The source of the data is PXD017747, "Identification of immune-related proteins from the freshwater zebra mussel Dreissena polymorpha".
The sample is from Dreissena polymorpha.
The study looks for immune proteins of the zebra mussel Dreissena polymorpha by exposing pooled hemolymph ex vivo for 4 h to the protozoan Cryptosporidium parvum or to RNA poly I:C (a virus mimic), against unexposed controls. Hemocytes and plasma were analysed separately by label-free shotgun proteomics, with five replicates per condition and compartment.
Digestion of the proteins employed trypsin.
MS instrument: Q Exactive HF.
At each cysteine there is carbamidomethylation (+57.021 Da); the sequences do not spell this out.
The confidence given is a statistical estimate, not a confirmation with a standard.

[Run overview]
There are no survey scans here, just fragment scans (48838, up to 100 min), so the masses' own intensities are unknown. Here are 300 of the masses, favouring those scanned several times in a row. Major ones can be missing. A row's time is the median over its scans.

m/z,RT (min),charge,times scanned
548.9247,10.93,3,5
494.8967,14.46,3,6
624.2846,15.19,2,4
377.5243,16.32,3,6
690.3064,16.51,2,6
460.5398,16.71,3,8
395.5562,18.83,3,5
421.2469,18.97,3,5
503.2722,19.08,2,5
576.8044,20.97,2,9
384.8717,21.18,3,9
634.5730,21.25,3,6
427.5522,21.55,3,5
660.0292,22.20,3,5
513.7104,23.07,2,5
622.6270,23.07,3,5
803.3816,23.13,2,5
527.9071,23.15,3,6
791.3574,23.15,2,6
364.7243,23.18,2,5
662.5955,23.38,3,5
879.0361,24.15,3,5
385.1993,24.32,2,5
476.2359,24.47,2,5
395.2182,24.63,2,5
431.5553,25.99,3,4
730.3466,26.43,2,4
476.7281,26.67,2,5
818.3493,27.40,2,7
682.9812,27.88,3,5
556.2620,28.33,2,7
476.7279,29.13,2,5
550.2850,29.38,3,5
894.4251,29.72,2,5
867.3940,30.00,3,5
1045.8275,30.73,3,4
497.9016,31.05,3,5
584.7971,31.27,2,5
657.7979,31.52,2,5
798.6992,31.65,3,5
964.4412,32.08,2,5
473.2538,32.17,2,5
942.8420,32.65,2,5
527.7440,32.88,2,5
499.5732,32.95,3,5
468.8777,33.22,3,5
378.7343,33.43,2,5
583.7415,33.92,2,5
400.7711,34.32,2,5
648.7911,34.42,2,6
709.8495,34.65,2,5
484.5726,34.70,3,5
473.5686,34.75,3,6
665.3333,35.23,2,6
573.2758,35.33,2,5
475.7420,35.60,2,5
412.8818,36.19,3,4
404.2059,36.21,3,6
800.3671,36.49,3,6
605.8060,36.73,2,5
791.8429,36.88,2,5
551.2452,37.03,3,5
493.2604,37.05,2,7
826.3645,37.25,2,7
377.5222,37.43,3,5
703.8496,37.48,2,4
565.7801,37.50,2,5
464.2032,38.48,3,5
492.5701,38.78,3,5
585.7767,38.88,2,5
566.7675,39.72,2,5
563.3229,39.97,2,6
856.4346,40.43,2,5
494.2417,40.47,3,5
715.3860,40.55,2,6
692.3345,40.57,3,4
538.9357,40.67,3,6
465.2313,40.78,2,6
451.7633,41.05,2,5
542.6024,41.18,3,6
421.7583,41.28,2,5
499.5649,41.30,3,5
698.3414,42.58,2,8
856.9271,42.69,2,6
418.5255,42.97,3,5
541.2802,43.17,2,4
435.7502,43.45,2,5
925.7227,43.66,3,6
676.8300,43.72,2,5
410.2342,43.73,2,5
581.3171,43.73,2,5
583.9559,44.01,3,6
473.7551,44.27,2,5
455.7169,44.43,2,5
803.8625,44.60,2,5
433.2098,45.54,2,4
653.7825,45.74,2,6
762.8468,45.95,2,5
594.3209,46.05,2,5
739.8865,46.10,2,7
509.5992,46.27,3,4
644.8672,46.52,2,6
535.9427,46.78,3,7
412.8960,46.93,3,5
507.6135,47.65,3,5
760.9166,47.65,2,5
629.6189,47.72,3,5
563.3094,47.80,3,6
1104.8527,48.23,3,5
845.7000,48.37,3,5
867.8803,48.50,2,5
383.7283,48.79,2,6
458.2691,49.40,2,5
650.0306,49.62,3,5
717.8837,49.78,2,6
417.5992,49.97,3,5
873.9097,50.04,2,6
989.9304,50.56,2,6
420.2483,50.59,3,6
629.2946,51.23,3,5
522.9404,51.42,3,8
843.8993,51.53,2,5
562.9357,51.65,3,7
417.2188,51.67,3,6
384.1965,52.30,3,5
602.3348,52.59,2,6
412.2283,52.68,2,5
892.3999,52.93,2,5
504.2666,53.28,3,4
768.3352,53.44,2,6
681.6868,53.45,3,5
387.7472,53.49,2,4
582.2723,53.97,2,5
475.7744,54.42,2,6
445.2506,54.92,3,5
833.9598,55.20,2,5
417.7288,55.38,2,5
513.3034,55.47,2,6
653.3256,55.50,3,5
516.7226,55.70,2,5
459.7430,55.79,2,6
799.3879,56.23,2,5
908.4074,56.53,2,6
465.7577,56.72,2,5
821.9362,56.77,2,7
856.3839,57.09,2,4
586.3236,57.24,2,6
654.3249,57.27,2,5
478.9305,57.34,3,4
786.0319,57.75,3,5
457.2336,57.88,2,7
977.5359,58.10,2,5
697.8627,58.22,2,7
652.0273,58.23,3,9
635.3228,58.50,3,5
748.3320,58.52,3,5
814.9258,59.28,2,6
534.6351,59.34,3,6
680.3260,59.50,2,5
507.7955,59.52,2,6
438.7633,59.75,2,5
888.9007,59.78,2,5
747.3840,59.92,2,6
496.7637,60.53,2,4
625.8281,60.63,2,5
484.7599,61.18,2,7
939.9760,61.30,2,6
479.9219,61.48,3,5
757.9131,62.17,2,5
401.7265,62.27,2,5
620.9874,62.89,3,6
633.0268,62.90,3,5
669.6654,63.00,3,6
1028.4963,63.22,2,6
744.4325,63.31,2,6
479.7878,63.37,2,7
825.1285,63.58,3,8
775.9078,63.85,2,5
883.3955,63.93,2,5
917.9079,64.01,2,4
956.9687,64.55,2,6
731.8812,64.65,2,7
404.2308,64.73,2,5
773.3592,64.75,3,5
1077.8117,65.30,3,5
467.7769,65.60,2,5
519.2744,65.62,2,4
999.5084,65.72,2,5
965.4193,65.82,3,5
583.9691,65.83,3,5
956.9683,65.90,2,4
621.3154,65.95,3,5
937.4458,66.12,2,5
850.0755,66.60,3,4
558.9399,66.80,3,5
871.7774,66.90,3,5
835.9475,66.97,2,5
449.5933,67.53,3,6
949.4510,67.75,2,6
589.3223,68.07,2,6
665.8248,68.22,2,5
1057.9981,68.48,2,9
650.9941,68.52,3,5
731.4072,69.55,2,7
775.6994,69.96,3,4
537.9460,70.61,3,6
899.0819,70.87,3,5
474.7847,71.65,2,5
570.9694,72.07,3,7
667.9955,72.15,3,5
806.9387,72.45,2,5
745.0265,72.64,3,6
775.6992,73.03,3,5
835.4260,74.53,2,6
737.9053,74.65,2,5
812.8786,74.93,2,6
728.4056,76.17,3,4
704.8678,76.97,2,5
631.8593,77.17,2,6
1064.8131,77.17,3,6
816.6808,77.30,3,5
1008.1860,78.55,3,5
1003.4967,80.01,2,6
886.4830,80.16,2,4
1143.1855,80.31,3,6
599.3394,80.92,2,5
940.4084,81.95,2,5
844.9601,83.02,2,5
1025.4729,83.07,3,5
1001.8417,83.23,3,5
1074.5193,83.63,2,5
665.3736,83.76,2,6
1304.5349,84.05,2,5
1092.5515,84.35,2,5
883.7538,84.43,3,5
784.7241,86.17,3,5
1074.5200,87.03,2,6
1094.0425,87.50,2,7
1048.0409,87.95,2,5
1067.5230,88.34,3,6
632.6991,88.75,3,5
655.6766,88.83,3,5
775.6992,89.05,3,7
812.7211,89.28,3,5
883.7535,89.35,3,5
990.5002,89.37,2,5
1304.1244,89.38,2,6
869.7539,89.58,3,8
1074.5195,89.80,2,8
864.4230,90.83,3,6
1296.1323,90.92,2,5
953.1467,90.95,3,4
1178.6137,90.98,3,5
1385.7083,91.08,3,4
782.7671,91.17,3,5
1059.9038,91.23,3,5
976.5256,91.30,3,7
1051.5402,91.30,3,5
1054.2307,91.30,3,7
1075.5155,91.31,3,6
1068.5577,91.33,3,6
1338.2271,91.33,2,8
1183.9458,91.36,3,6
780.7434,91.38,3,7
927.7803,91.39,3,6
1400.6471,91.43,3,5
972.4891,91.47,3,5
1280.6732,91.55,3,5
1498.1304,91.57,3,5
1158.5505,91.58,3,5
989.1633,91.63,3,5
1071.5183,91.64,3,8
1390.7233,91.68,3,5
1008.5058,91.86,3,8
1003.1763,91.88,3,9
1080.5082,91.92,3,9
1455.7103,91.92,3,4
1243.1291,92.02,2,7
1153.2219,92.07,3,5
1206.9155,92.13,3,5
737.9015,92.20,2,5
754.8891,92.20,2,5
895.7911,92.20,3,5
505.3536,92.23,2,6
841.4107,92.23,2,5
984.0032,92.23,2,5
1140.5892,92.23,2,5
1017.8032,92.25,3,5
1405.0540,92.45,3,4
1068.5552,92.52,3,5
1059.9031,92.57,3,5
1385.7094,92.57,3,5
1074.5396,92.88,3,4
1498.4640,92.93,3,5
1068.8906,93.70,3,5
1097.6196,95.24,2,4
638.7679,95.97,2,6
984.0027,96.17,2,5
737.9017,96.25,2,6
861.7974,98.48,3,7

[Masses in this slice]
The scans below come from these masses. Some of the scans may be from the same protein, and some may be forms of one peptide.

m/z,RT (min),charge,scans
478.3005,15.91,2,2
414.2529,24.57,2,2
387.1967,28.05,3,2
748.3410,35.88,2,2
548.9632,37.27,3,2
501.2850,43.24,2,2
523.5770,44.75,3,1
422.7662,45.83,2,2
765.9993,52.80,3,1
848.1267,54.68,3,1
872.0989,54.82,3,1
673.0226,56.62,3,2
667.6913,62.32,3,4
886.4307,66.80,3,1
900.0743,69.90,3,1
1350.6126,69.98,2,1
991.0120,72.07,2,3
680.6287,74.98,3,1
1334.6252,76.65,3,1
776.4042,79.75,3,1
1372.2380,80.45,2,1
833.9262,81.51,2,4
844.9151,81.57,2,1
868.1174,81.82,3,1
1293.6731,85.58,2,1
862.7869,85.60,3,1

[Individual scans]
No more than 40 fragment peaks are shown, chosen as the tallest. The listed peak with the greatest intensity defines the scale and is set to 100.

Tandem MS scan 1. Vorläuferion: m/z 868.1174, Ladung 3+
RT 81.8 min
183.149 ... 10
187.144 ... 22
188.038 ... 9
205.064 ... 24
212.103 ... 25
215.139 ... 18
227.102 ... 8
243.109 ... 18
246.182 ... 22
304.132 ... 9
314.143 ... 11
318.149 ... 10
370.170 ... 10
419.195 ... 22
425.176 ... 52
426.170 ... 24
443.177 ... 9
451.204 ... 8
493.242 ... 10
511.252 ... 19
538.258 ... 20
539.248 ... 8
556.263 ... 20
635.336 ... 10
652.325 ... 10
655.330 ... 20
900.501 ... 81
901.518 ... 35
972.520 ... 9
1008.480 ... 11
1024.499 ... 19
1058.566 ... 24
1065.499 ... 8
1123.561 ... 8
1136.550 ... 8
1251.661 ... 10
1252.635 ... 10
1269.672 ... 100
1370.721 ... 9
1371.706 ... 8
Proposed sequence: EAGNAILFVGM[Oxidation]ITPNGTPESELVVK
Estimated probability: 90%
Source protein: Filamin-A (DPMN_032751, A0A9D4RKE0)
Ion assignments: 187.144 is int. IT-CO, 205.064 is int. GM[Oxidation], 212.103 is int. PN, 215.139 is int. IT, 227.102 is int. PE, 243.109 is int. AGN, 246.182 is y_2, 304.132 is int. VGM[Oxidation], 314.143 is int. AGNA, 318.149 is int. GM[Oxidation]I, 370.170 is int. TPNG, 419.195 is int. GM[Oxidation]IT, 425.176 is b_5-H2O, 426.170 is b_5-NH3, 443.177 is int. PESE, 451.204 is int. FVGM[Oxidation], 538.258 is b_6-H2O, 539.248 is b_6-NH3, 556.263 is b_6, 635.336 is y_12 2+, 652.325 is b_7-NH3, 655.330 is int. PESELV, 900.501 is y_8, 972.520 is b_10, 1058.566 is y_10, 1251.661 is y_12-H2O, 1252.635 is y_12-NH3, 1269.672 is y_12, 1370.721 is y_13

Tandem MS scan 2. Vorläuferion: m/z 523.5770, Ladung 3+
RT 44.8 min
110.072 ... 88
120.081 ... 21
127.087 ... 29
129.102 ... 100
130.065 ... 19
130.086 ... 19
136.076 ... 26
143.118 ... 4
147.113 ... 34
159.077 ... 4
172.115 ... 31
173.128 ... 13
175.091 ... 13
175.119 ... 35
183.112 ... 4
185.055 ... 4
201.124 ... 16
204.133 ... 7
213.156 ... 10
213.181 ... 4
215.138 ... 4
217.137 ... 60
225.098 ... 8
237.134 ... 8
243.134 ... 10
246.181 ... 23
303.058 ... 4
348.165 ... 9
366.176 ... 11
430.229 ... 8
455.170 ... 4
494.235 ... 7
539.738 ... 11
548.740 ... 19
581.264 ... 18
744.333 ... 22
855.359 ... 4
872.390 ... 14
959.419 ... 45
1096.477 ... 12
Proposed sequence: MIEVHSQYSGFDR
Estimated probability: 99%
Source protein: Uncharacterized protein (DPMN_054019, A0A9D4CN70)
Ion assignments: 110.072 is imm(H), 120.081 is imm(F), 136.076 is imm(Y), 175.119 is y_1, 215.138 is int. IE-CO, 217.137 is a_2, 225.098 is int. HS, 237.134 is int. VH, 243.134 is int. IE, 348.165 is int. EVH-H2O, 366.176 is int. EVH, 494.235 is y_4, 539.738 is y_9-H2O 2+, 548.740 is y_9 2+, 581.264 is y_5, 744.333 is y_6, 855.359 is y_7-NH3, 872.390 is y_7, 959.419 is y_8, 1096.477 is y_9

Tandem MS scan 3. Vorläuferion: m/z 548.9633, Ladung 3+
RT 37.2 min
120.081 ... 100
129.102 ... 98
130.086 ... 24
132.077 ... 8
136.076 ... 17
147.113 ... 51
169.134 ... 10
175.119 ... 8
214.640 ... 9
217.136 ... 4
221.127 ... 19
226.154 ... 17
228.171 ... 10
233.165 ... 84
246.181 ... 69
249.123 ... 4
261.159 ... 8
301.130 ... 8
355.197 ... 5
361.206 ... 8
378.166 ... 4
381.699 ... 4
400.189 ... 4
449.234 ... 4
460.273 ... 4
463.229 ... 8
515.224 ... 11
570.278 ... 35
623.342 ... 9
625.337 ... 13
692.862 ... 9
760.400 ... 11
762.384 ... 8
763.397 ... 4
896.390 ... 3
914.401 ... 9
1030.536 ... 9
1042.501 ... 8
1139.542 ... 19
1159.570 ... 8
Proposed sequence: FIPKENGVHYVDVK
Estimated probability: 99%
Source protein: Filamin-A (DPMN_032751, A0A9D4RKE0)
Ion assignments: 120.081 is imm(F), 129.102 is y_1-H2O, 130.086 is y_1-NH3, 136.076 is imm(Y), 147.113 is y_1, 226.154 is int. PK, 228.171 is y_2-H2O, 233.165 is a_2, 246.181 is y_2, 261.159 is b_2, 301.130 is int. HY, 355.197 is int. PKE, 361.206 is y_3, 378.166 is int. YVD, 460.273 is y_4, 515.224 is int. HYVD, 623.342 is y_5, 692.862 is y_12 2+, 760.400 is y_6, 1030.536 is y_9, 1159.570 is y_10

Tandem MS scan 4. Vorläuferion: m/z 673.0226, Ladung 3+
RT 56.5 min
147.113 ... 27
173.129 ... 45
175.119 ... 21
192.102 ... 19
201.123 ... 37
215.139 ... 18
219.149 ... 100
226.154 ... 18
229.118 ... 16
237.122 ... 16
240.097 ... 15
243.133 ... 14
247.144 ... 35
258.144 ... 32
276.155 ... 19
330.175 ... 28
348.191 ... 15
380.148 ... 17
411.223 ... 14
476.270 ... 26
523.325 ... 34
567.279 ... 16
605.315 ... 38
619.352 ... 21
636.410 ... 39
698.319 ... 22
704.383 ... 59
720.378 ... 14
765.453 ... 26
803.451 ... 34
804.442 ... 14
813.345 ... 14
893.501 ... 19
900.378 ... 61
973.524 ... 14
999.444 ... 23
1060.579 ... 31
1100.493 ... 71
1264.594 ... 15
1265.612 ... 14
Proposed sequence: KPSPILEQSSM[Oxidation]VVETVEK
Estimated probability: 99%
Source protein: Filamin-A (DPMN_032751, A0A9D4RKE0)
Ion assignments: 147.113 is y_1, 226.154 is b_2, 258.144 is y_2-H2O, 276.155 is y_2, 476.270 is y_4, 523.325 is b_5, 605.315 is y_5, 636.410 is b_6, 704.383 is y_6, 765.453 is b_7, 803.451 is y_7, 893.501 is b_8, 973.524 is y_9-CH4SO

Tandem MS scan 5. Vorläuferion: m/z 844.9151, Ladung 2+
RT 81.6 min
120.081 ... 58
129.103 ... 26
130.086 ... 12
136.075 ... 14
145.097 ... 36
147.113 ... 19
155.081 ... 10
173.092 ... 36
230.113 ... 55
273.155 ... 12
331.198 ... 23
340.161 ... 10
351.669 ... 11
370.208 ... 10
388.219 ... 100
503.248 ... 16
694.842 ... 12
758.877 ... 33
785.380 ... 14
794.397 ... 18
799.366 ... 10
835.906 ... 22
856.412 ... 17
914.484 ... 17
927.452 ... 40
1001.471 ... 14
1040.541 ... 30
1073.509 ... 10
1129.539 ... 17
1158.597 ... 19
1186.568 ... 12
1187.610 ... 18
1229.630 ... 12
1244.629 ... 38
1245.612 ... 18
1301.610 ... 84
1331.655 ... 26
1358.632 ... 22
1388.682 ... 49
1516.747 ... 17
Proposed sequence: unknown

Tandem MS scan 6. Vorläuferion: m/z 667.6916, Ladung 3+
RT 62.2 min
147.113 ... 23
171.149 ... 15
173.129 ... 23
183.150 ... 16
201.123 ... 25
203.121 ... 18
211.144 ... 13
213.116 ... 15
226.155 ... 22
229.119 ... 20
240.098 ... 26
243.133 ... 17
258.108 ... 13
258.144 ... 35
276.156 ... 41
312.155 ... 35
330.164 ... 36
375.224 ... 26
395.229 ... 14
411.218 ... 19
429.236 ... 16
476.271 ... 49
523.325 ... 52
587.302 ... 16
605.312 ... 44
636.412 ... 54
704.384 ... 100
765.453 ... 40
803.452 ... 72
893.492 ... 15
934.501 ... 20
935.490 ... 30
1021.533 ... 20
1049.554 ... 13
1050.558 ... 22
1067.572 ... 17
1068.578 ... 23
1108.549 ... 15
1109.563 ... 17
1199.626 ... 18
Relative to scan 4, the neutral mass is about 15.99 Da lighter. The peaks in common include that scan's b_6, b_7, y_1, y_2, y_4, y_5, y_6 and y_7.
Proposed sequence: KPSPILEQSSMVVETVEK
Estimated probability: 99%
Source protein: Filamin-A (DPMN_032751, A0A9D4RKE0)
Ion assignments: 147.113 is y_1, 173.129 is int. TV-CO, 183.150 is int. PI-CO, 201.123 is int. TV, 211.144 is int. PI, 226.155 is b_2, 229.119 is int. VE, 240.098 is int. EQ-H2O, 243.133 is int. LE, 258.108 is int. EQ, 258.144 is y_2-H2O, 276.156 is y_2, 312.155 is int. VET-H2O, 330.164 is int. VET, 375.224 is y_3, 395.229 is int. PSPI, 429.236 is int. VVET, 476.271 is y_4, 523.325 is b_5, 587.302 is y_5-H2O, 605.312 is y_5, 636.412 is b_6, 704.384 is y_6, 765.453 is b_7, 803.452 is y_7, 934.501 is y_8, 1021.533 is y_9, 1049.554 is b_10-H2O, 1050.558 is b_10-NH3, 1067.572 is b_10, 1108.549 is y_10

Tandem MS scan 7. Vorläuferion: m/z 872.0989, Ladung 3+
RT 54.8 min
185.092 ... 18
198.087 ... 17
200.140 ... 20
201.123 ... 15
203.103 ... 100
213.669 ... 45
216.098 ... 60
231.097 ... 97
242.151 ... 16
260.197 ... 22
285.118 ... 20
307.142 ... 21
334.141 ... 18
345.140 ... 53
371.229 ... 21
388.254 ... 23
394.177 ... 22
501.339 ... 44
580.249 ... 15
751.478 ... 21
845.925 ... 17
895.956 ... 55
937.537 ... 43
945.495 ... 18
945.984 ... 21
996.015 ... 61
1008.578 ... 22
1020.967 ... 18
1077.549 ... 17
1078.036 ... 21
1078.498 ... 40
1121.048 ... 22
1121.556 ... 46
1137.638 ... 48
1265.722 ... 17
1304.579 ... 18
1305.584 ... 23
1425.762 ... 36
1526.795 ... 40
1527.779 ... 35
Proposed sequence: ASNTSYTVTYTCKEAGEHLLQIK
Estimated probability: 99%
Source protein: Filamin-A (DPMN_032751, A0A9D4RKE0)
Ion assignments: 260.197 is y_2, 371.229 is y_3-NH3, 388.254 is y_3, 501.339 is y_4, 751.478 is y_6, 895.956 is y_15 2+, 937.537 is y_8, 945.495 is y_16 2+, 996.015 is y_17 2+, 1008.578 is y_9, 1077.549 is y_18 2+, 1121.048 is y_19 2+, 1121.556 is y_19 2+ iso1, 1137.638 is y_10, 1265.722 is y_11, 1425.762 is y_12, 1526.795 is y_13

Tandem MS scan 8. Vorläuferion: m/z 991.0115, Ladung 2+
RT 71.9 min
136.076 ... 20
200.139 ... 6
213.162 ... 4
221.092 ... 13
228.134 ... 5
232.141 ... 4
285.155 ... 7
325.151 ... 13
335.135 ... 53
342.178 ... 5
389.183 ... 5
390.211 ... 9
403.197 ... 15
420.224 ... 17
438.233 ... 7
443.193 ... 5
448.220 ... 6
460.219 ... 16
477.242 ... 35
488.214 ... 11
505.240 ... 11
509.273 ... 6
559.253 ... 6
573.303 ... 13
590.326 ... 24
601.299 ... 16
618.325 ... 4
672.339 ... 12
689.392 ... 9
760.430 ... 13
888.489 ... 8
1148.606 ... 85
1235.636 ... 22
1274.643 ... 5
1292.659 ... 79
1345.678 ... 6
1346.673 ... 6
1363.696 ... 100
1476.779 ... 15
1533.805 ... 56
Proposed sequence: YGNIGIAGSPYQAVISGTGR
Estimated probability: 99%
Source protein: Filamin-A (DPMN_032751, A0A9D4RKE0)
Ion assignments: 136.076 is imm(Y), 200.139 is int. NI-CO, 213.162 is int. VI, 221.092 is b_2, 228.134 is int. NI, 232.141 is y_2, 285.155 is int. GNI, 335.135 is b_3, 342.178 is int. GNIG, 389.183 is int. PYQ, 390.211 is y_4, 420.224 is a_4, 448.220 is b_4, 460.219 is y_5-NH3, 477.242 is y_5, 488.214 is b_5-NH3, 505.240 is b_5, 573.303 is y_6-NH3, 590.326 is y_6, 601.299 is b_6-NH3, 618.325 is b_6, 672.339 is b_7-NH3, 689.392 is y_7, 760.430 is y_8, 888.489 is y_9, 1148.606 is y_11, 1235.636 is y_12, 1274.643 is y_13-H2O, 1292.659 is y_13, 1345.678 is y_14-H2O, 1346.673 is y_14-NH3, 1363.696 is y_14, 1476.779 is y_15, 1533.805 is y_16

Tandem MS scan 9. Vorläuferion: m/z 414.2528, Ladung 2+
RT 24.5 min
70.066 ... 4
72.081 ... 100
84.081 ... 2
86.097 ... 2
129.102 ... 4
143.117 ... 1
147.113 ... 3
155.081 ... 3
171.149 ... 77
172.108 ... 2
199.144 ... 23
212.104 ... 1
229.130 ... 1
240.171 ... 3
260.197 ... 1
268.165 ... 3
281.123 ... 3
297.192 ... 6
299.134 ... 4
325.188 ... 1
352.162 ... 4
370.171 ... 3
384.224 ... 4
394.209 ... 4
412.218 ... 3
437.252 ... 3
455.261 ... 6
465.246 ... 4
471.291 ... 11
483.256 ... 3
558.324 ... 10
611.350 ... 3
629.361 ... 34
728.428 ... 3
Proposed sequence: VVASGPGIK
Estimated probability: 99%
Source protein: Filamin-A (DPMN_032751, A0A9D4RKE0)
Ion assignments: 70.066 is imm(P), 72.081 is imm(V), 84.081 is imm(K-NH3), 86.097 is imm(L/I), 129.102 is y_1-H2O, 147.113 is y_1, 155.081 is int. GP, 171.149 is a_2, 199.144 is b_2, 212.104 is int. GPG, 260.197 is y_2, 268.165 is int. PGI, 299.134 is int. SGPG, 325.188 is int. GPGI, 471.291 is y_5, 558.324 is y_6, 611.350 is y_7-H2O, 629.361 is y_7, 728.428 is y_8

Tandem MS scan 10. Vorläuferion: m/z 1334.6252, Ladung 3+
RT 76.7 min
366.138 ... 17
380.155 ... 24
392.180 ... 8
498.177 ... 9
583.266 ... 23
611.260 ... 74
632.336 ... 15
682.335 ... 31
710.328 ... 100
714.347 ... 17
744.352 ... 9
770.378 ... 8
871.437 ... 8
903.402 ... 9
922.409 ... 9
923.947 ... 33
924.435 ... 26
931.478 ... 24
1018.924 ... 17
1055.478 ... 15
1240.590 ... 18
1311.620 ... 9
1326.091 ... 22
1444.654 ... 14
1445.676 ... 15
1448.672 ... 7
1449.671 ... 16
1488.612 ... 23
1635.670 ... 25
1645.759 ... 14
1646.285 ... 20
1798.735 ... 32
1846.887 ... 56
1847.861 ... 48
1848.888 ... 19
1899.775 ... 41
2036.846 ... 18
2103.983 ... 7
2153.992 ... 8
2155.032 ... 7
Proposed sequence: LNDMHVPDSPFAVMVGSVAADPAMVHAHGDGLETGNVNK via the M+2 peak
Estimated probability: 90%
Source protein: Filamin-A (DPMN_032751, A0A9D4RKE0)
Ion assignments: 498.177 is int. NDMH, 583.266 is a_5, 611.260 is b_5, 632.336 is y_6, 682.335 is a_6, 710.328 is b_6, 744.352 is y_7-NH3, 922.409 is b_8, 923.947 is y_18 2+, 931.478 is y_9, 1240.590 is y_12, 1311.620 is y_13, 1448.672 is y_14, 1449.671 is y_14 iso1, 1846.887 is y_18, 2103.983 is y_21, 2153.992 is b_21

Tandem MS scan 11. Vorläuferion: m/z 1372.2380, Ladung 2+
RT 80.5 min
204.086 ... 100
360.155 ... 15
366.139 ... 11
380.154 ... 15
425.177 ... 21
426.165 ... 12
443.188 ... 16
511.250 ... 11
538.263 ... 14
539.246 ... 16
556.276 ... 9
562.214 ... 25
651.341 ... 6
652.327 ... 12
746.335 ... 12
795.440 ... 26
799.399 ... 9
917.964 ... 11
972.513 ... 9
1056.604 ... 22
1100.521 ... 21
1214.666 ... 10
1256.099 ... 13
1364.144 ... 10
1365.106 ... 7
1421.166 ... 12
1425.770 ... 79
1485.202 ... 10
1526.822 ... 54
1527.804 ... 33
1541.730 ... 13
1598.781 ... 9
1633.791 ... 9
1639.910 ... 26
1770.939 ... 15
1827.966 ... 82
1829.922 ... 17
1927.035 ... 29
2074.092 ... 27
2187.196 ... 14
Proposed sequence: EAGNAILFVGMITPNGTPESELVVKR via the M+1 peak
Estimated probability: 90%
Source protein: Filamin-A (DPMN_032751, A0A9D4RKE0)
Ion assignments: 425.177 is b_5-H2O, 426.165 is b_5-NH3, 443.188 is b_5, 538.263 is b_6-H2O, 539.246 is b_6-NH3, 556.276 is b_6, 651.341 is b_7-H2O, 652.327 is b_7-NH3, 799.399 is b_8-NH3, 972.513 is b_10, 1056.604 is y_9, 1214.666 is y_11, 1425.770 is y_13, 1526.822 is y_14, 1639.910 is y_15, 1770.939 is y_16, 1827.966 is y_17, 1927.035 is y_18, 2074.092 is y_19, 2187.196 is y_20

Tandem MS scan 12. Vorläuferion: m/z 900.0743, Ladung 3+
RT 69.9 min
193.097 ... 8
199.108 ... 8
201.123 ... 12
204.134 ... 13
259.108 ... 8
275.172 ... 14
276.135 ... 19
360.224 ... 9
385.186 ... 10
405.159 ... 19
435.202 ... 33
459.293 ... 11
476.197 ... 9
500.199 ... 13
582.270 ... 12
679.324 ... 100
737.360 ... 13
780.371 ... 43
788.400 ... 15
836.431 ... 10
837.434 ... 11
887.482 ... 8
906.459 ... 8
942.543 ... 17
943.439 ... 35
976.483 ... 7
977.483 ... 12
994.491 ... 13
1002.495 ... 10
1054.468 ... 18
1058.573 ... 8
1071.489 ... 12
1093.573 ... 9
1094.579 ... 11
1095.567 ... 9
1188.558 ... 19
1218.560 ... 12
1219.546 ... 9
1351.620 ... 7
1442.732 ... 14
Proposed sequence: VALSCKEVDEGYEFQYTPFCAGK
Estimated probability: 99%
Source protein: Filamin-A (DPMN_032751, A0A9D4RKE0)
Ion assignments: 199.108 is int. TP, 201.123 is int. LS, 204.134 is y_2, 275.172 is y_3, 276.135 is int. FQ, 405.159 is int. PFC, 435.202 is y_4, 476.197 is int. PFCA, 582.270 is y_5, 679.324 is y_6, 780.371 is y_7, 788.400 is b_7, 943.439 is y_8, 1002.495 is b_9, 1054.468 is y_9-NH3, 1071.489 is y_9, 1188.558 is b_11, 1218.560 is y_10, 1351.620 is b_12

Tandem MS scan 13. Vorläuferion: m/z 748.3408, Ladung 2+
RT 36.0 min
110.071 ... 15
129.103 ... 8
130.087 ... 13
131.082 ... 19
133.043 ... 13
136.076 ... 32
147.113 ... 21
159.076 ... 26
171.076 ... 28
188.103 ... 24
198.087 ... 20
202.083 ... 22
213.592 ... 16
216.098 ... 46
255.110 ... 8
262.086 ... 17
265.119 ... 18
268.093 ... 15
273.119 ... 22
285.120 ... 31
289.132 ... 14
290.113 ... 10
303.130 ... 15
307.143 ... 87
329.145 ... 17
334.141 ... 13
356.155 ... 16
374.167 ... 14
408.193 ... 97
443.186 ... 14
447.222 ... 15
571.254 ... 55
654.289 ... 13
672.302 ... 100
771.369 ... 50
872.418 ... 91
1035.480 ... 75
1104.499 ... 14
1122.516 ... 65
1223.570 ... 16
Proposed sequence: ASNTSYTVTYTCK
Estimated probability: 99%
Source protein: Filamin-A (DPMN_032751, A0A9D4RKE0)
Ion assignments: 129.103 is y_1-H2O, 130.087 is y_1-NH3, 131.082 is a_2, 133.043 is imm(C(cam)), 136.076 is imm(Y), 147.113 is y_1, 159.076 is b_2, 188.103 is int. NT-CO, 198.087 is int. NT-H2O, 202.083 is int. SN, 216.098 is int. NT, 255.110 is b_3-H2O, 262.086 is int. TC, 265.119 is int. YT, 273.119 is b_3, 285.120 is int. SNT-H2O, 289.132 is y_2-H2O, 290.113 is y_2-NH3, 303.130 is int. SNT, 307.143 is y_2, 356.155 is b_4-H2O, 374.167 is b_4, 408.193 is y_3, 443.186 is b_5-H2O, 571.254 is y_4, 654.289 is y_5-H2O, 672.302 is y_5, 771.369 is y_6, 872.418 is y_7, 1035.480 is y_8, 1104.499 is y_9-H2O, 1122.516 is y_9, 1223.570 is y_10

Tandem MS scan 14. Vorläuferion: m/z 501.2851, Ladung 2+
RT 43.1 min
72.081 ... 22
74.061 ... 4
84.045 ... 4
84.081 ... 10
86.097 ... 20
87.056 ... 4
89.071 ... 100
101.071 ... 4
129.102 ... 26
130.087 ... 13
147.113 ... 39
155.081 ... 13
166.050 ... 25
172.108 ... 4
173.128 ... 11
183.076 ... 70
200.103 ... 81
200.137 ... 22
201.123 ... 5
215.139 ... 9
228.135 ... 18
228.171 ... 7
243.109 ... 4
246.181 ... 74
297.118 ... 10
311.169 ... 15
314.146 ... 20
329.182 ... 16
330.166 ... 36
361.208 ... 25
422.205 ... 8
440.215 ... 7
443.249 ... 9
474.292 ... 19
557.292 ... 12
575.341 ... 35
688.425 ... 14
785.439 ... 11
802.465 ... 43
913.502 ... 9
Proposed sequence: AQNLTLDVK
Estimated probability: 99%
Source protein: Filamin-A (DPMN_032751, A0A9D4RKE0)
Ion assignments: 72.081 is imm(V), 74.061 is imm(T), 84.045 is imm(Q-NH3), 84.081 is imm(K-NH3), 86.097 is imm(L/I), 87.056 is imm(N), 101.071 is imm(Q), 129.102 is y_1-H2O, 130.087 is y_1-NH3, 147.113 is y_1, 172.108 is a_2, 183.076 is b_2-NH3, 200.103 is b_2, 200.137 is int. NL-CO, 215.139 is int. LT, 228.135 is int. NL, 228.171 is y_2-H2O, 243.109 is int. QN, 246.181 is y_2, 297.118 is b_3-NH3, 311.169 is int. NLT-H2O, 314.146 is b_3, 329.182 is int. NLT, 330.166 is int. TLD, 361.208 is y_3, 443.249 is int. LTLD, 474.292 is y_4, 575.341 is y_5, 688.425 is y_6, 785.439 is y_7-NH3, 802.465 is y_7, 913.502 is y_8-NH3

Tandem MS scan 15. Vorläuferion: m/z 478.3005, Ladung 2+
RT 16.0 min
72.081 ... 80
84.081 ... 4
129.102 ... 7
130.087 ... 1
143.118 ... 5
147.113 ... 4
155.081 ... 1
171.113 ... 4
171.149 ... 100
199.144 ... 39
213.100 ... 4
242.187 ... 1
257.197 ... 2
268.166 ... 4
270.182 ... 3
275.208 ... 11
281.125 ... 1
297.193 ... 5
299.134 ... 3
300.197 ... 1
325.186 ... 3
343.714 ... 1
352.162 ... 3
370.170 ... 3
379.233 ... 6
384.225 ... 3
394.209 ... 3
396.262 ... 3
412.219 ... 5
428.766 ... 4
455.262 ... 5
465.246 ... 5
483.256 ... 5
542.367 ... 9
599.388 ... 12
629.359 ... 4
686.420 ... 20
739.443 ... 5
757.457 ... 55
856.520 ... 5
Against scan 9, this peptide measures about 128.10 Da heavier. Shared peaks include scan 9's b_2 and y_1. Moved by the same mass: that scan's y_5 to 599.388 (y_6 here), y_6 to 686.420 (y_7 here), y_7 to 757.457 (y_8 here), y_8 to 856.520 (y_9 here).
Proposed sequence: VVASGPGIKK
Estimated probability: 99%
Source protein: Filamin-A (DPMN_032751, A0A9D4RKE0)
Ion assignments: 72.081 is imm(V), 84.081 is imm(K-NH3), 129.102 is y_1-H2O, 130.087 is y_1-NH3, 143.118 is int. VA-CO, 147.113 is y_1, 155.081 is int. GP, 171.113 is int. VA, 171.149 is a_2, 199.144 is b_2, 242.187 is a_3, 257.197 is y_2-H2O, 268.166 is int. PGI, 270.182 is b_3, 275.208 is y_2, 299.134 is int. SGPG, 300.197 is y_6 2+, 325.186 is int. GPGI, 343.714 is y_7 2+, 379.233 is y_8 2+, 396.262 is int. PGIK, 428.766 is y_9 2+, 542.367 is y_5, 599.388 is y_6, 686.420 is y_7, 739.443 is y_8-H2O, 757.457 is y_8, 856.520 is y_9

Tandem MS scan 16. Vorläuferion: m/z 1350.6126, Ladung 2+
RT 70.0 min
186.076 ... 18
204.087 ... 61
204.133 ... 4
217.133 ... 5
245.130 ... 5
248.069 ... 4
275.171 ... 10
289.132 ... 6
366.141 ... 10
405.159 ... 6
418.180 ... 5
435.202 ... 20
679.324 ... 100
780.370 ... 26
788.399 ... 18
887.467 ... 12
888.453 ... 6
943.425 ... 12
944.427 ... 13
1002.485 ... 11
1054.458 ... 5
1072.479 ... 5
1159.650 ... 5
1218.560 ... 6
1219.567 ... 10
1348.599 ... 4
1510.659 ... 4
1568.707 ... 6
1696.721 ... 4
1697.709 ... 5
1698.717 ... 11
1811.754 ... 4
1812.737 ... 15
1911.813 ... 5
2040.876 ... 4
Proposed sequence: VALSCKEVDEGYEFQYTPFCAGK via the M+2 peak
Estimated probability: 65%
Other possibilities: VALSCKEVDEGYEFQ[Deamidated]YTPFCAGK via the M+1 peak, probability 30%
Either deamidation, or the instrument picked a heavier isotope.
Source protein: Filamin-A (DPMN_032751, A0A9D4RKE0)
Ion assignments, assuming the first: 204.133 is y_2, 217.133 is int. PF-CO, 245.130 is int. PF, 248.069 is int. SC, 275.171 is y_3, 289.132 is int. CK, 405.159 is int. PFC, 418.180 is y_4-NH3, 435.202 is y_4, 679.324 is y_6, 780.370 is y_7, 788.399 is b_7, 887.467 is b_8, 943.425 is y_8, 944.427 is y_8 iso1, 1002.485 is b_9, 1054.458 is y_9-NH3, 1218.560 is y_10, 1219.567 is y_10 iso1, 1510.659 is y_12, 1696.721 is y_14, 1811.754 is y_15

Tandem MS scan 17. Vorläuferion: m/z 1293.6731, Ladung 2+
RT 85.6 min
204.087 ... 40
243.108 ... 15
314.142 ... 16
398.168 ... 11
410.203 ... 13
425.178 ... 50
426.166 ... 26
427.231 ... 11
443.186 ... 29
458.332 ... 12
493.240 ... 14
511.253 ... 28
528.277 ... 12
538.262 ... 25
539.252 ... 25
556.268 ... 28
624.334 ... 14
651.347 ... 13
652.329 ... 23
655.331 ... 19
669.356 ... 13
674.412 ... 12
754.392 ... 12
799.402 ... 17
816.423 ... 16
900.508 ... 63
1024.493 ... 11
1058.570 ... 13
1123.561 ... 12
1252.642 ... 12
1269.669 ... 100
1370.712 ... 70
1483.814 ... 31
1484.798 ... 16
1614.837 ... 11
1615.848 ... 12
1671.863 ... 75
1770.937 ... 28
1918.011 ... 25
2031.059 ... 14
Relative to scan 1, this peptide measures about 16.00 Da lighter. Recurring here: scan 1's b_6, y_8, y_10, y_12 and y_13.
Proposed sequence: EAGNAILFVGMITPNGTPESELVVK
Estimated probability: 99%
Source protein: Filamin-A (DPMN_032751, A0A9D4RKE0)
Ion assignments: 243.108 is int. AGN, 425.178 is b_5-H2O, 426.166 is b_5-NH3, 443.186 is b_5, 458.332 is y_4, 528.277 is a_6, 538.262 is b_6-H2O, 539.252 is b_6-NH3, 556.268 is b_6, 651.347 is b_7-H2O, 652.329 is b_7-NH3, 655.331 is int. PESELV, 669.356 is b_7, 674.412 is y_6, 799.402 is b_8-NH3, 816.423 is b_8, 900.508 is y_8, 1058.570 is y_10, 1252.642 is y_12-NH3, 1269.669 is y_12, 1370.712 is y_13, 1483.814 is y_14, 1614.837 is y_15, 1615.848 is y_15 iso1, 1671.863 is y_16, 1770.937 is y_17, 1918.011 is y_18, 2031.059 is y_19

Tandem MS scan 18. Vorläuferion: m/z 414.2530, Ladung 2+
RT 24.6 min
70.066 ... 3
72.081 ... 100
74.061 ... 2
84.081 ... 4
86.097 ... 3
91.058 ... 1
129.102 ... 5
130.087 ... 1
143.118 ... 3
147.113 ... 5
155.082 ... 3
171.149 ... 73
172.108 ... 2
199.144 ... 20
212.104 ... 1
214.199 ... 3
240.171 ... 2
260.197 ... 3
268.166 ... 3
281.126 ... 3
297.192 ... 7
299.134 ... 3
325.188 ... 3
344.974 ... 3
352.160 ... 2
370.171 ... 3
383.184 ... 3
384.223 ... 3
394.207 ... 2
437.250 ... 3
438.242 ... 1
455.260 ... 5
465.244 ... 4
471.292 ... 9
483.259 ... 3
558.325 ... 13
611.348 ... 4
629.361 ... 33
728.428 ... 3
The same precursor as scan 9 and at about the same time. Recurring here: scan 9's b_2, y_1, y_2, y_5, y_6, y_7 and y_8.
Proposed sequence: VVASGPGIK
Estimated probability: 99%
Source protein: Filamin-A (DPMN_032751, A0A9D4RKE0)
Ion assignments: 70.066 is imm(P), 72.081 is imm(V), 84.081 is imm(K-NH3), 86.097 is imm(L/I), 129.102 is y_1-H2O, 130.087 is y_1-NH3, 147.113 is y_1, 155.082 is int. GP, 171.149 is a_2, 199.144 is b_2, 212.104 is int. GPG, 260.197 is y_2, 268.166 is int. PGI, 299.134 is int. SGPG, 325.188 is int. GPGI, 471.292 is y_5, 558.325 is y_6, 611.348 is y_7-H2O, 629.361 is y_7, 728.428 is y_8

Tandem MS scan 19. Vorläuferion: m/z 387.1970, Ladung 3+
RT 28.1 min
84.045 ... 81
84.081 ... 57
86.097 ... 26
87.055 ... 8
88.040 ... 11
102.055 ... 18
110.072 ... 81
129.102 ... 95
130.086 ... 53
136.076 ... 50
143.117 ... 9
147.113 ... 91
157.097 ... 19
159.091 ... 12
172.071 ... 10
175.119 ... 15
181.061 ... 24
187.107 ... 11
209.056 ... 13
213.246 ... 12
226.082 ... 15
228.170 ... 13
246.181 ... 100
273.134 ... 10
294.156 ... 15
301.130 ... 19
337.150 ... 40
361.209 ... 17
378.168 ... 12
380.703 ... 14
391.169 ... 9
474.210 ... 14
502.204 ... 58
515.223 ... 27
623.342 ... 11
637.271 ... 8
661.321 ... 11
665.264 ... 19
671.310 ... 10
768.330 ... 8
Compared with scan 3, this peptide measures about 485.30 Da lighter. Recurring here: scan 3's y_1, y_2, y_3 and y_5.
Proposed sequence: ENGVHYVDVK
Estimated probability: 99%
Source protein: Filamin-A (DPMN_032751, A0A9D4RKE0)
Ion assignments: 84.045 is imm(E-H2O), 84.081 is imm(K-NH3), 87.055 is imm(N), 88.040 is imm(D), 102.055 is a_1, 110.072 is imm(H), 129.102 is y_1-H2O, 130.086 is y_1-NH3, 136.076 is imm(Y), 147.113 is y_1, 226.082 is b_2-H2O, 228.170 is y_2-H2O, 246.181 is y_2, 294.156 is int. GVH, 361.209 is y_3, 378.168 is int. YVD, 380.703 is y_6 2+, 515.223 is int. HYVD, 623.342 is y_5

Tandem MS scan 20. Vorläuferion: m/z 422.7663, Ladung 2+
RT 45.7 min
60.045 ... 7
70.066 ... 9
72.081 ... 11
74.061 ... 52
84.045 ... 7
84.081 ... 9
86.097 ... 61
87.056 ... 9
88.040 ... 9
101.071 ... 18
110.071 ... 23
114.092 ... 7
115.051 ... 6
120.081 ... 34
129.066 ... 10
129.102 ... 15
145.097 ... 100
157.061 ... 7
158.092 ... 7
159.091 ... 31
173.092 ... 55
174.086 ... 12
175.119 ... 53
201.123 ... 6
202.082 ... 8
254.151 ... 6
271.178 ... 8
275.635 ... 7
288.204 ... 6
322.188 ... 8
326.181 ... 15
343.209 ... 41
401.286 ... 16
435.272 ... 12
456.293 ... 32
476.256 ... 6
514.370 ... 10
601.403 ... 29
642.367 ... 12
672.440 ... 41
Proposed sequence: TAASIILR
Estimated probability: 99%
Source protein: T-complex protein 1 subunit alpha (DPMN_102628, A0A9D4LJC9)
Ion assignments: 60.045 is imm(S), 74.061 is a_1, 86.097 is imm(L/I), 145.097 is a_2, 158.092 is y_1-NH3, 173.092 is b_2, 175.119 is y_1, 201.123 is int. SI, 271.178 is y_2-NH3, 288.204 is y_2, 401.286 is y_3, 514.370 is y_4, 601.403 is y_5, 672.440 is y_6

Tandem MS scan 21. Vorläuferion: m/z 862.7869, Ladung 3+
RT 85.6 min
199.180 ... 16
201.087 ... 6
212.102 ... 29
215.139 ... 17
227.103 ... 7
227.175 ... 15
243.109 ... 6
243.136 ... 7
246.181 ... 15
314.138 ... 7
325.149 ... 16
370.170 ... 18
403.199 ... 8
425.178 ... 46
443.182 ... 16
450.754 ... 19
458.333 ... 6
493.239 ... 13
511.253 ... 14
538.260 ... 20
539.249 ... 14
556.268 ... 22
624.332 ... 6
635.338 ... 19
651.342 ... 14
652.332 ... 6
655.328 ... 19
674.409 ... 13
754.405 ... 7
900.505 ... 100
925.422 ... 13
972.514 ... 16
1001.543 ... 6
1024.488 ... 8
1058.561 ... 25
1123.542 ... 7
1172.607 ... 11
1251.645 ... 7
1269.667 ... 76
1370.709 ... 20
The same neutral mass as scan 17, at another charge and at about the same time. Recurring here: scan 17's b_5, b_6, y_4, y_6, y_8, y_10, y_12 and y_13.
Proposed sequence: EAGNAILFVGMITPNGTPESELVVK
Estimated probability: 99%
Source protein: Filamin-A (DPMN_032751, A0A9D4RKE0)
Ion assignments: 199.180 is int. IL-CO, 201.087 is b_2, 212.102 is int. PN, 215.139 is int. IT, 227.103 is int. PE, 227.175 is int. IL, 243.109 is int. AGN, 243.136 is int. EL, 246.181 is y_2, 370.170 is int. TPNG, 403.199 is int. GMIT, 425.178 is b_5-H2O, 443.182 is b_5, 450.754 is y_8 2+, 458.333 is y_4, 538.260 is b_6-H2O, 539.249 is b_6-NH3, 556.268 is b_6, 635.338 is y_12 2+, 651.342 is b_7-H2O, 652.332 is b_7-NH3, 655.328 is int. PESELV, 674.409 is y_6, 900.505 is y_8, 972.514 is b_10, 1001.543 is y_9, 1058.561 is y_10, 1172.607 is y_11, 1251.645 is y_12-H2O, 1269.667 is y_12, 1370.709 is y_13

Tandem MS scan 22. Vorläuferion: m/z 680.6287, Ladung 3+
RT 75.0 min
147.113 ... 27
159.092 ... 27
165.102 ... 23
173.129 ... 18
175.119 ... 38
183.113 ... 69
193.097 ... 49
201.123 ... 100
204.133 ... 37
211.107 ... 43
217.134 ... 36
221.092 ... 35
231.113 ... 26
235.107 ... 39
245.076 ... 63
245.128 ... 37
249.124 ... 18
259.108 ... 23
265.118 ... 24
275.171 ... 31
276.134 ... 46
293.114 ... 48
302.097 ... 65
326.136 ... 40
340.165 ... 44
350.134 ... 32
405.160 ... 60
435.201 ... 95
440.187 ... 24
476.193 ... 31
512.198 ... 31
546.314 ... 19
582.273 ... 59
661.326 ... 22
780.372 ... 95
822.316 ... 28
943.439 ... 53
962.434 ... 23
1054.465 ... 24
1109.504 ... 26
Compared with scan 12, this peptide measures about 658.34 Da lighter. The peaks in common include that scan's y_2, y_3, y_4, y_5, y_7 and y_8.
Proposed sequence: EVDEGYEFQYTPFCAGK
Estimated probability: 99%
Source protein: Filamin-A (DPMN_032751, A0A9D4RKE0)
Ion assignments: 147.113 is y_1, 193.097 is int. GY-CO, 201.123 is a_2, 204.133 is y_2, 211.107 is b_2-H2O, 217.134 is int. PF-CO, 221.092 is int. GY, 245.076 is int. DE, 245.128 is int. PF, 265.118 is int. YT, 275.171 is y_3, 276.134 is int. FQ, 293.114 is int. YE, 302.097 is int. DEG, 326.136 is b_3-H2O, 340.165 is y_6 2+, 350.134 is int. EGY, 405.160 is int. PFC, 435.201 is y_4, 476.193 is int. PFCA, 512.198 is b_5-H2O, 582.273 is y_5, 780.372 is y_7, 822.316 is b_7, 943.439 is y_8, 1054.465 is y_9-NH3

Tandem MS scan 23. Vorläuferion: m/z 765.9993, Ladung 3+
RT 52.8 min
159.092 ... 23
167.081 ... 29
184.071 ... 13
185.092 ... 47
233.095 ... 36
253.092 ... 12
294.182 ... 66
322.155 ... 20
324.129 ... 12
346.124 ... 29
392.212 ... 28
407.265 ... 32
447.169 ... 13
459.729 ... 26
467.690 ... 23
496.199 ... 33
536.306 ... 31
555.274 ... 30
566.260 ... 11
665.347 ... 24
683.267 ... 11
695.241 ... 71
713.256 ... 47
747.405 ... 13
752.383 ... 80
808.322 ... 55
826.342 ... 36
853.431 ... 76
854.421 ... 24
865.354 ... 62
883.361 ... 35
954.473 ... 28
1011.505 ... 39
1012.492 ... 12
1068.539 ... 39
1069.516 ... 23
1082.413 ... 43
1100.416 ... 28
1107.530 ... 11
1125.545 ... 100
Proposed sequence: EMEAHDLGCGAGGGTTSEEIFK
Estimated probability: 75%
Ion assignments: 233.095 is a_2, 253.092 is int. HD, 294.182 is y_2, 324.129 is int. AHD, 346.124 is int. SEE, 407.265 is y_3, 536.306 is y_4, 665.347 is y_5, 695.241 is b_6-H2O, 713.256 is b_6, 752.383 is y_6, 808.322 is b_7-H2O, 826.342 is b_7, 853.431 is y_7, 865.354 is b_8-H2O, 883.361 is b_8, 954.473 is y_8, 1011.505 is y_9, 1082.413 is b_10-H2O, 1100.416 is b_10, 1107.530 is y_11-H2O, 1125.545 is y_11

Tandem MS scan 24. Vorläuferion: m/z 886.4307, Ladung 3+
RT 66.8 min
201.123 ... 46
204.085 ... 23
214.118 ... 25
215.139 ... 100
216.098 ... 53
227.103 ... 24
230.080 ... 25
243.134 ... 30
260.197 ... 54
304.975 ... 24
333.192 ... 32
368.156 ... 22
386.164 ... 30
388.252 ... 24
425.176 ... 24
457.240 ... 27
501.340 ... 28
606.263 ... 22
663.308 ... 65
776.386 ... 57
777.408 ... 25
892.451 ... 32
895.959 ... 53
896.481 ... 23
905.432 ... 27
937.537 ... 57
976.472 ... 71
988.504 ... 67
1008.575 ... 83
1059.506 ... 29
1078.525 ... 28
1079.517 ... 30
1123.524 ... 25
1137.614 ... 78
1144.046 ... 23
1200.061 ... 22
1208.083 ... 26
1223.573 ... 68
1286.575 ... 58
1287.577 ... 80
Proposed sequence: ASNTSYTVTYTCK[Carbamyl]EAGEHLLQIK
Estimated probability: 25%
Source protein: Filamin-A (DPMN_032751, A0A9D4RKE0), if the peptide is right
Ion assignments: 260.197 is y_2, 388.252 is y_3, 501.340 is y_4, 776.386 is y_13-H2O 2+, 937.537 is y_8, 1008.575 is y_9, 1137.614 is y_10

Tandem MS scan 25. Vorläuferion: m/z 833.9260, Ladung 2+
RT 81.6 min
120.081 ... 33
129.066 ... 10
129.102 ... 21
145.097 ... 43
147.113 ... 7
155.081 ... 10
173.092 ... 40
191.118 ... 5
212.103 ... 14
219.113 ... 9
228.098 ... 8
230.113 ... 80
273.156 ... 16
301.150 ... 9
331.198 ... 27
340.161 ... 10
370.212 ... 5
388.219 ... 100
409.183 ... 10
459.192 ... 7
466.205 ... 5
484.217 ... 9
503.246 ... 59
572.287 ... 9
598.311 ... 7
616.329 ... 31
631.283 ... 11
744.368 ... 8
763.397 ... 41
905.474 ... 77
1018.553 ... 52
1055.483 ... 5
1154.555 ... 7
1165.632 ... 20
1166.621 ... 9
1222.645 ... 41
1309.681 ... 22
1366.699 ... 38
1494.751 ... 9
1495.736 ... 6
Proposed sequence: TAGAGSGFLAAFIDGPSK
Estimated probability: 99%
Source protein: Filamin-A (DPMN_032751, A0A9D4RKE0)
Ion assignments: 120.081 is imm(F), 129.066 is int. AG, 129.102 is y_1-H2O, 145.097 is a_2, 147.113 is y_1, 155.081 is b_2-H2O, 173.092 is b_2, 191.118 is int. AF-CO, 212.103 is b_3-H2O, 219.113 is int. AF, 230.113 is b_3, 273.156 is a_4, 301.150 is b_4, 331.198 is y_3, 340.161 is b_5-H2O, 370.212 is y_4-H2O, 388.219 is y_4, 484.217 is b_7-H2O, 503.246 is y_5, 616.329 is y_6, 631.283 is b_8-H2O, 744.368 is b_9-H2O, 763.397 is y_7, 905.474 is y_9, 1018.553 is y_10, 1165.632 is y_11, 1222.645 is y_12, 1309.681 is y_13, 1366.699 is y_14, 1494.751 is y_16

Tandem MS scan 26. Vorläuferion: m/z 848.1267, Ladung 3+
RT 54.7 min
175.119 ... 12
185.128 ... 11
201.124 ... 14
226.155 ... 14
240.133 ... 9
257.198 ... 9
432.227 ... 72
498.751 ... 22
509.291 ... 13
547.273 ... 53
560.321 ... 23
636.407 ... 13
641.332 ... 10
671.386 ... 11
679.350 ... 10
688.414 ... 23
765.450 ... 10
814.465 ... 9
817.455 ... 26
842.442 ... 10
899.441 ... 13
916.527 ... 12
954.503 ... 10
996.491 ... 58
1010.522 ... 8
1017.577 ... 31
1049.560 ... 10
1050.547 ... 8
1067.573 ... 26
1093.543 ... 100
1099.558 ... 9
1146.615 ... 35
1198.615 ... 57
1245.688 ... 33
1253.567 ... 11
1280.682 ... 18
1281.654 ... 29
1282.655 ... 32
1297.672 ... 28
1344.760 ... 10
Against scan 6, this peptide measures about 541.31 Da heavier. Recurring here: that scan's b_2, b_6, b_7 and b_10. Moved by the same mass: that scan's y_1 to 688.414 (y_6 here), y_2 to 817.455 (y_7 here), y_3 to 916.527 (y_8 here), y_4 to 1017.577 (y_9 here), y_5 to 1146.615 (y_10 here).
Proposed sequence: KPSPILEQSSMVVETVEKKPGMK
Estimated probability: 99%
Source protein: Filamin-A (DPMN_032751, A0A9D4RKE0)
Ion assignments: 201.124 is int. TV, 226.155 is b_2, 257.198 is int. KK, 432.227 is y_4, 509.291 is y_9 2+, 560.321 is y_5, 636.407 is b_6, 671.386 is y_6-NH3, 688.414 is y_6, 765.450 is b_7, 817.455 is y_7, 842.442 is precursor-NH3 3+, 916.527 is y_8, 1010.522 is y_18 2+, 1017.577 is y_9, 1049.560 is b_10-H2O, 1050.547 is b_10-NH3, 1067.573 is b_10, 1146.615 is y_10, 1198.615 is b_11, 1245.688 is y_11, 1297.672 is b_12, 1344.760 is y_12

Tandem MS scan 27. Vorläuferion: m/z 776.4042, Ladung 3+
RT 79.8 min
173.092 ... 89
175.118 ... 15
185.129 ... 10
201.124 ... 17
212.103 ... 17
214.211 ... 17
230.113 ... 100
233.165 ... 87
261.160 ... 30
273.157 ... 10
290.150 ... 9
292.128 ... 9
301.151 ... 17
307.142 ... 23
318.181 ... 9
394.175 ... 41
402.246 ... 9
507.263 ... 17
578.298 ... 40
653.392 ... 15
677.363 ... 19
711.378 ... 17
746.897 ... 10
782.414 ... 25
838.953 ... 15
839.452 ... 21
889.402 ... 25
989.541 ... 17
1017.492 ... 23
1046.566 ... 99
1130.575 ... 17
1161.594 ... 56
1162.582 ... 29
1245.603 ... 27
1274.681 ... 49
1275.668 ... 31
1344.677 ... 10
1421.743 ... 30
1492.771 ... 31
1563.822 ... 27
Proposed sequence: TAGAGSGFLAAFIDGPSKVALSCK via the M+2 peak
Estimated probability: 99%
Source protein: Filamin-A (DPMN_032751, A0A9D4RKE0)
Ion assignments: 173.092 is b_2, 185.129 is int. LA, 201.124 is int. LS, 212.103 is b_3-H2O, 230.113 is b_3, 233.165 is int. FL-CO, 261.160 is int. FL, 273.157 is a_4, 290.150 is int. AAF, 292.128 is int. SGF, 301.151 is b_4, 307.142 is y_2, 318.181 is int. GFL, 394.175 is y_3, 507.263 is y_4, 578.298 is y_5, 677.363 is y_6, 711.378 is y_13 2+, 746.897 is y_14 2+, 782.414 is y_15 2+, 838.953 is y_16 2+, 839.452 is y_16 2+ iso1, 989.541 is y_9, 1046.566 is y_10, 1161.594 is y_11, 1274.681 is y_12, 1421.743 is y_13, 1492.771 is y_14, 1563.822 is y_15

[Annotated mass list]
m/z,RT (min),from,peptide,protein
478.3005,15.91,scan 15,VVASGPGIKK,Filamin-A (A0A9D4RKE0)
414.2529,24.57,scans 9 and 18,VVASGPGIK,Filamin-A (A0A9D4RKE0)
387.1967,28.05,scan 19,ENGVHYVDVK,Filamin-A (A0A9D4RKE0)
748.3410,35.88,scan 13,ASNTSYTVTYTCK,Filamin-A (A0A9D4RKE0)
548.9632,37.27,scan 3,FIPKENGVHYVDVK,Filamin-A (A0A9D4RKE0)
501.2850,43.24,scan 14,AQNLTLDVK,Filamin-A (A0A9D4RKE0)
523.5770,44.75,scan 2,MIEVHSQYSGFDR,Uncharacterized protein (A0A9D4CN70)
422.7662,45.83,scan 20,TAASIILR,T-complex protein 1 subunit alpha (A0A9D4LJC9)
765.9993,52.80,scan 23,EMEAHDLGCGAGGGTTSEEIFK (uncertain),-
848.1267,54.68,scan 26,KPSPILEQSSMVVETVEKKPGMK,Filamin-A (A0A9D4RKE0)
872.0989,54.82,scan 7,ASNTSYTVTYTCKEAGEHLLQIK,Filamin-A (A0A9D4RKE0)
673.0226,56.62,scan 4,KPSPILEQSSM[Oxidation]VVETVEK,Filamin-A (A0A9D4RKE0)
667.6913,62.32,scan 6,KPSPILEQSSMVVETVEK,Filamin-A (A0A9D4RKE0)
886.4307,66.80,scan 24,ASNTSYTVTYTCK[Carbamyl]EAGEHLLQIK (only a guess),"Filamin-A (A0A9D4RKE0), if the peptide is right"
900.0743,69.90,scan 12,VALSCKEVDEGYEFQYTPFCAGK,Filamin-A (A0A9D4RKE0)
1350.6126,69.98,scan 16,VALSCKEVDEGYEFQYTPFCAGK via the M+2 peak (uncertain),Filamin-A (A0A9D4RKE0)
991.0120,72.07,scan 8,YGNIGIAGSPYQAVISGTGR,Filamin-A (A0A9D4RKE0)
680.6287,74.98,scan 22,EVDEGYEFQYTPFCAGK,Filamin-A (A0A9D4RKE0)
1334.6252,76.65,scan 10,LNDMHVPDSPFAVMVGSVAADPAMVHAHGDGLETGNVNK via the M+2 peak,Filamin-A (A0A9D4RKE0)
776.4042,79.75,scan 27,TAGAGSGFLAAFIDGPSKVALSCK via the M+2 peak,Filamin-A (A0A9D4RKE0)
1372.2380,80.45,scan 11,EAGNAILFVGMITPNGTPESELVVKR via the M+1 peak,Filamin-A (A0A9D4RKE0)
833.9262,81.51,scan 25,TAGAGSGFLAAFIDGPSK,Filamin-A (A0A9D4RKE0)
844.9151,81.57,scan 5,unlabelled,-
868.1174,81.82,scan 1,EAGNAILFVGM[Oxidation]ITPNGTPESELVVK,Filamin-A (A0A9D4RKE0)
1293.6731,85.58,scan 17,EAGNAILFVGMITPNGTPESELVVK,Filamin-A (A0A9D4RKE0)
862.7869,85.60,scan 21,EAGNAILFVGMITPNGTPESELVVK,Filamin-A (A0A9D4RKE0)

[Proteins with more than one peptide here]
- Scans 1, 3, 4, 6, 7, 8, 9, 10, 11, 12, 13, 14, 15, 16, 17, 18, 19, 21, 22, 25, 26 and 27: 17 peptides of Filamin-A (DPMN_032751, A0A9D4RKE0). These scans cover residues 601-653, 661-701, 708-750, 762-771 and 777-834 of its 916 residues. Scan 24 may belong here too.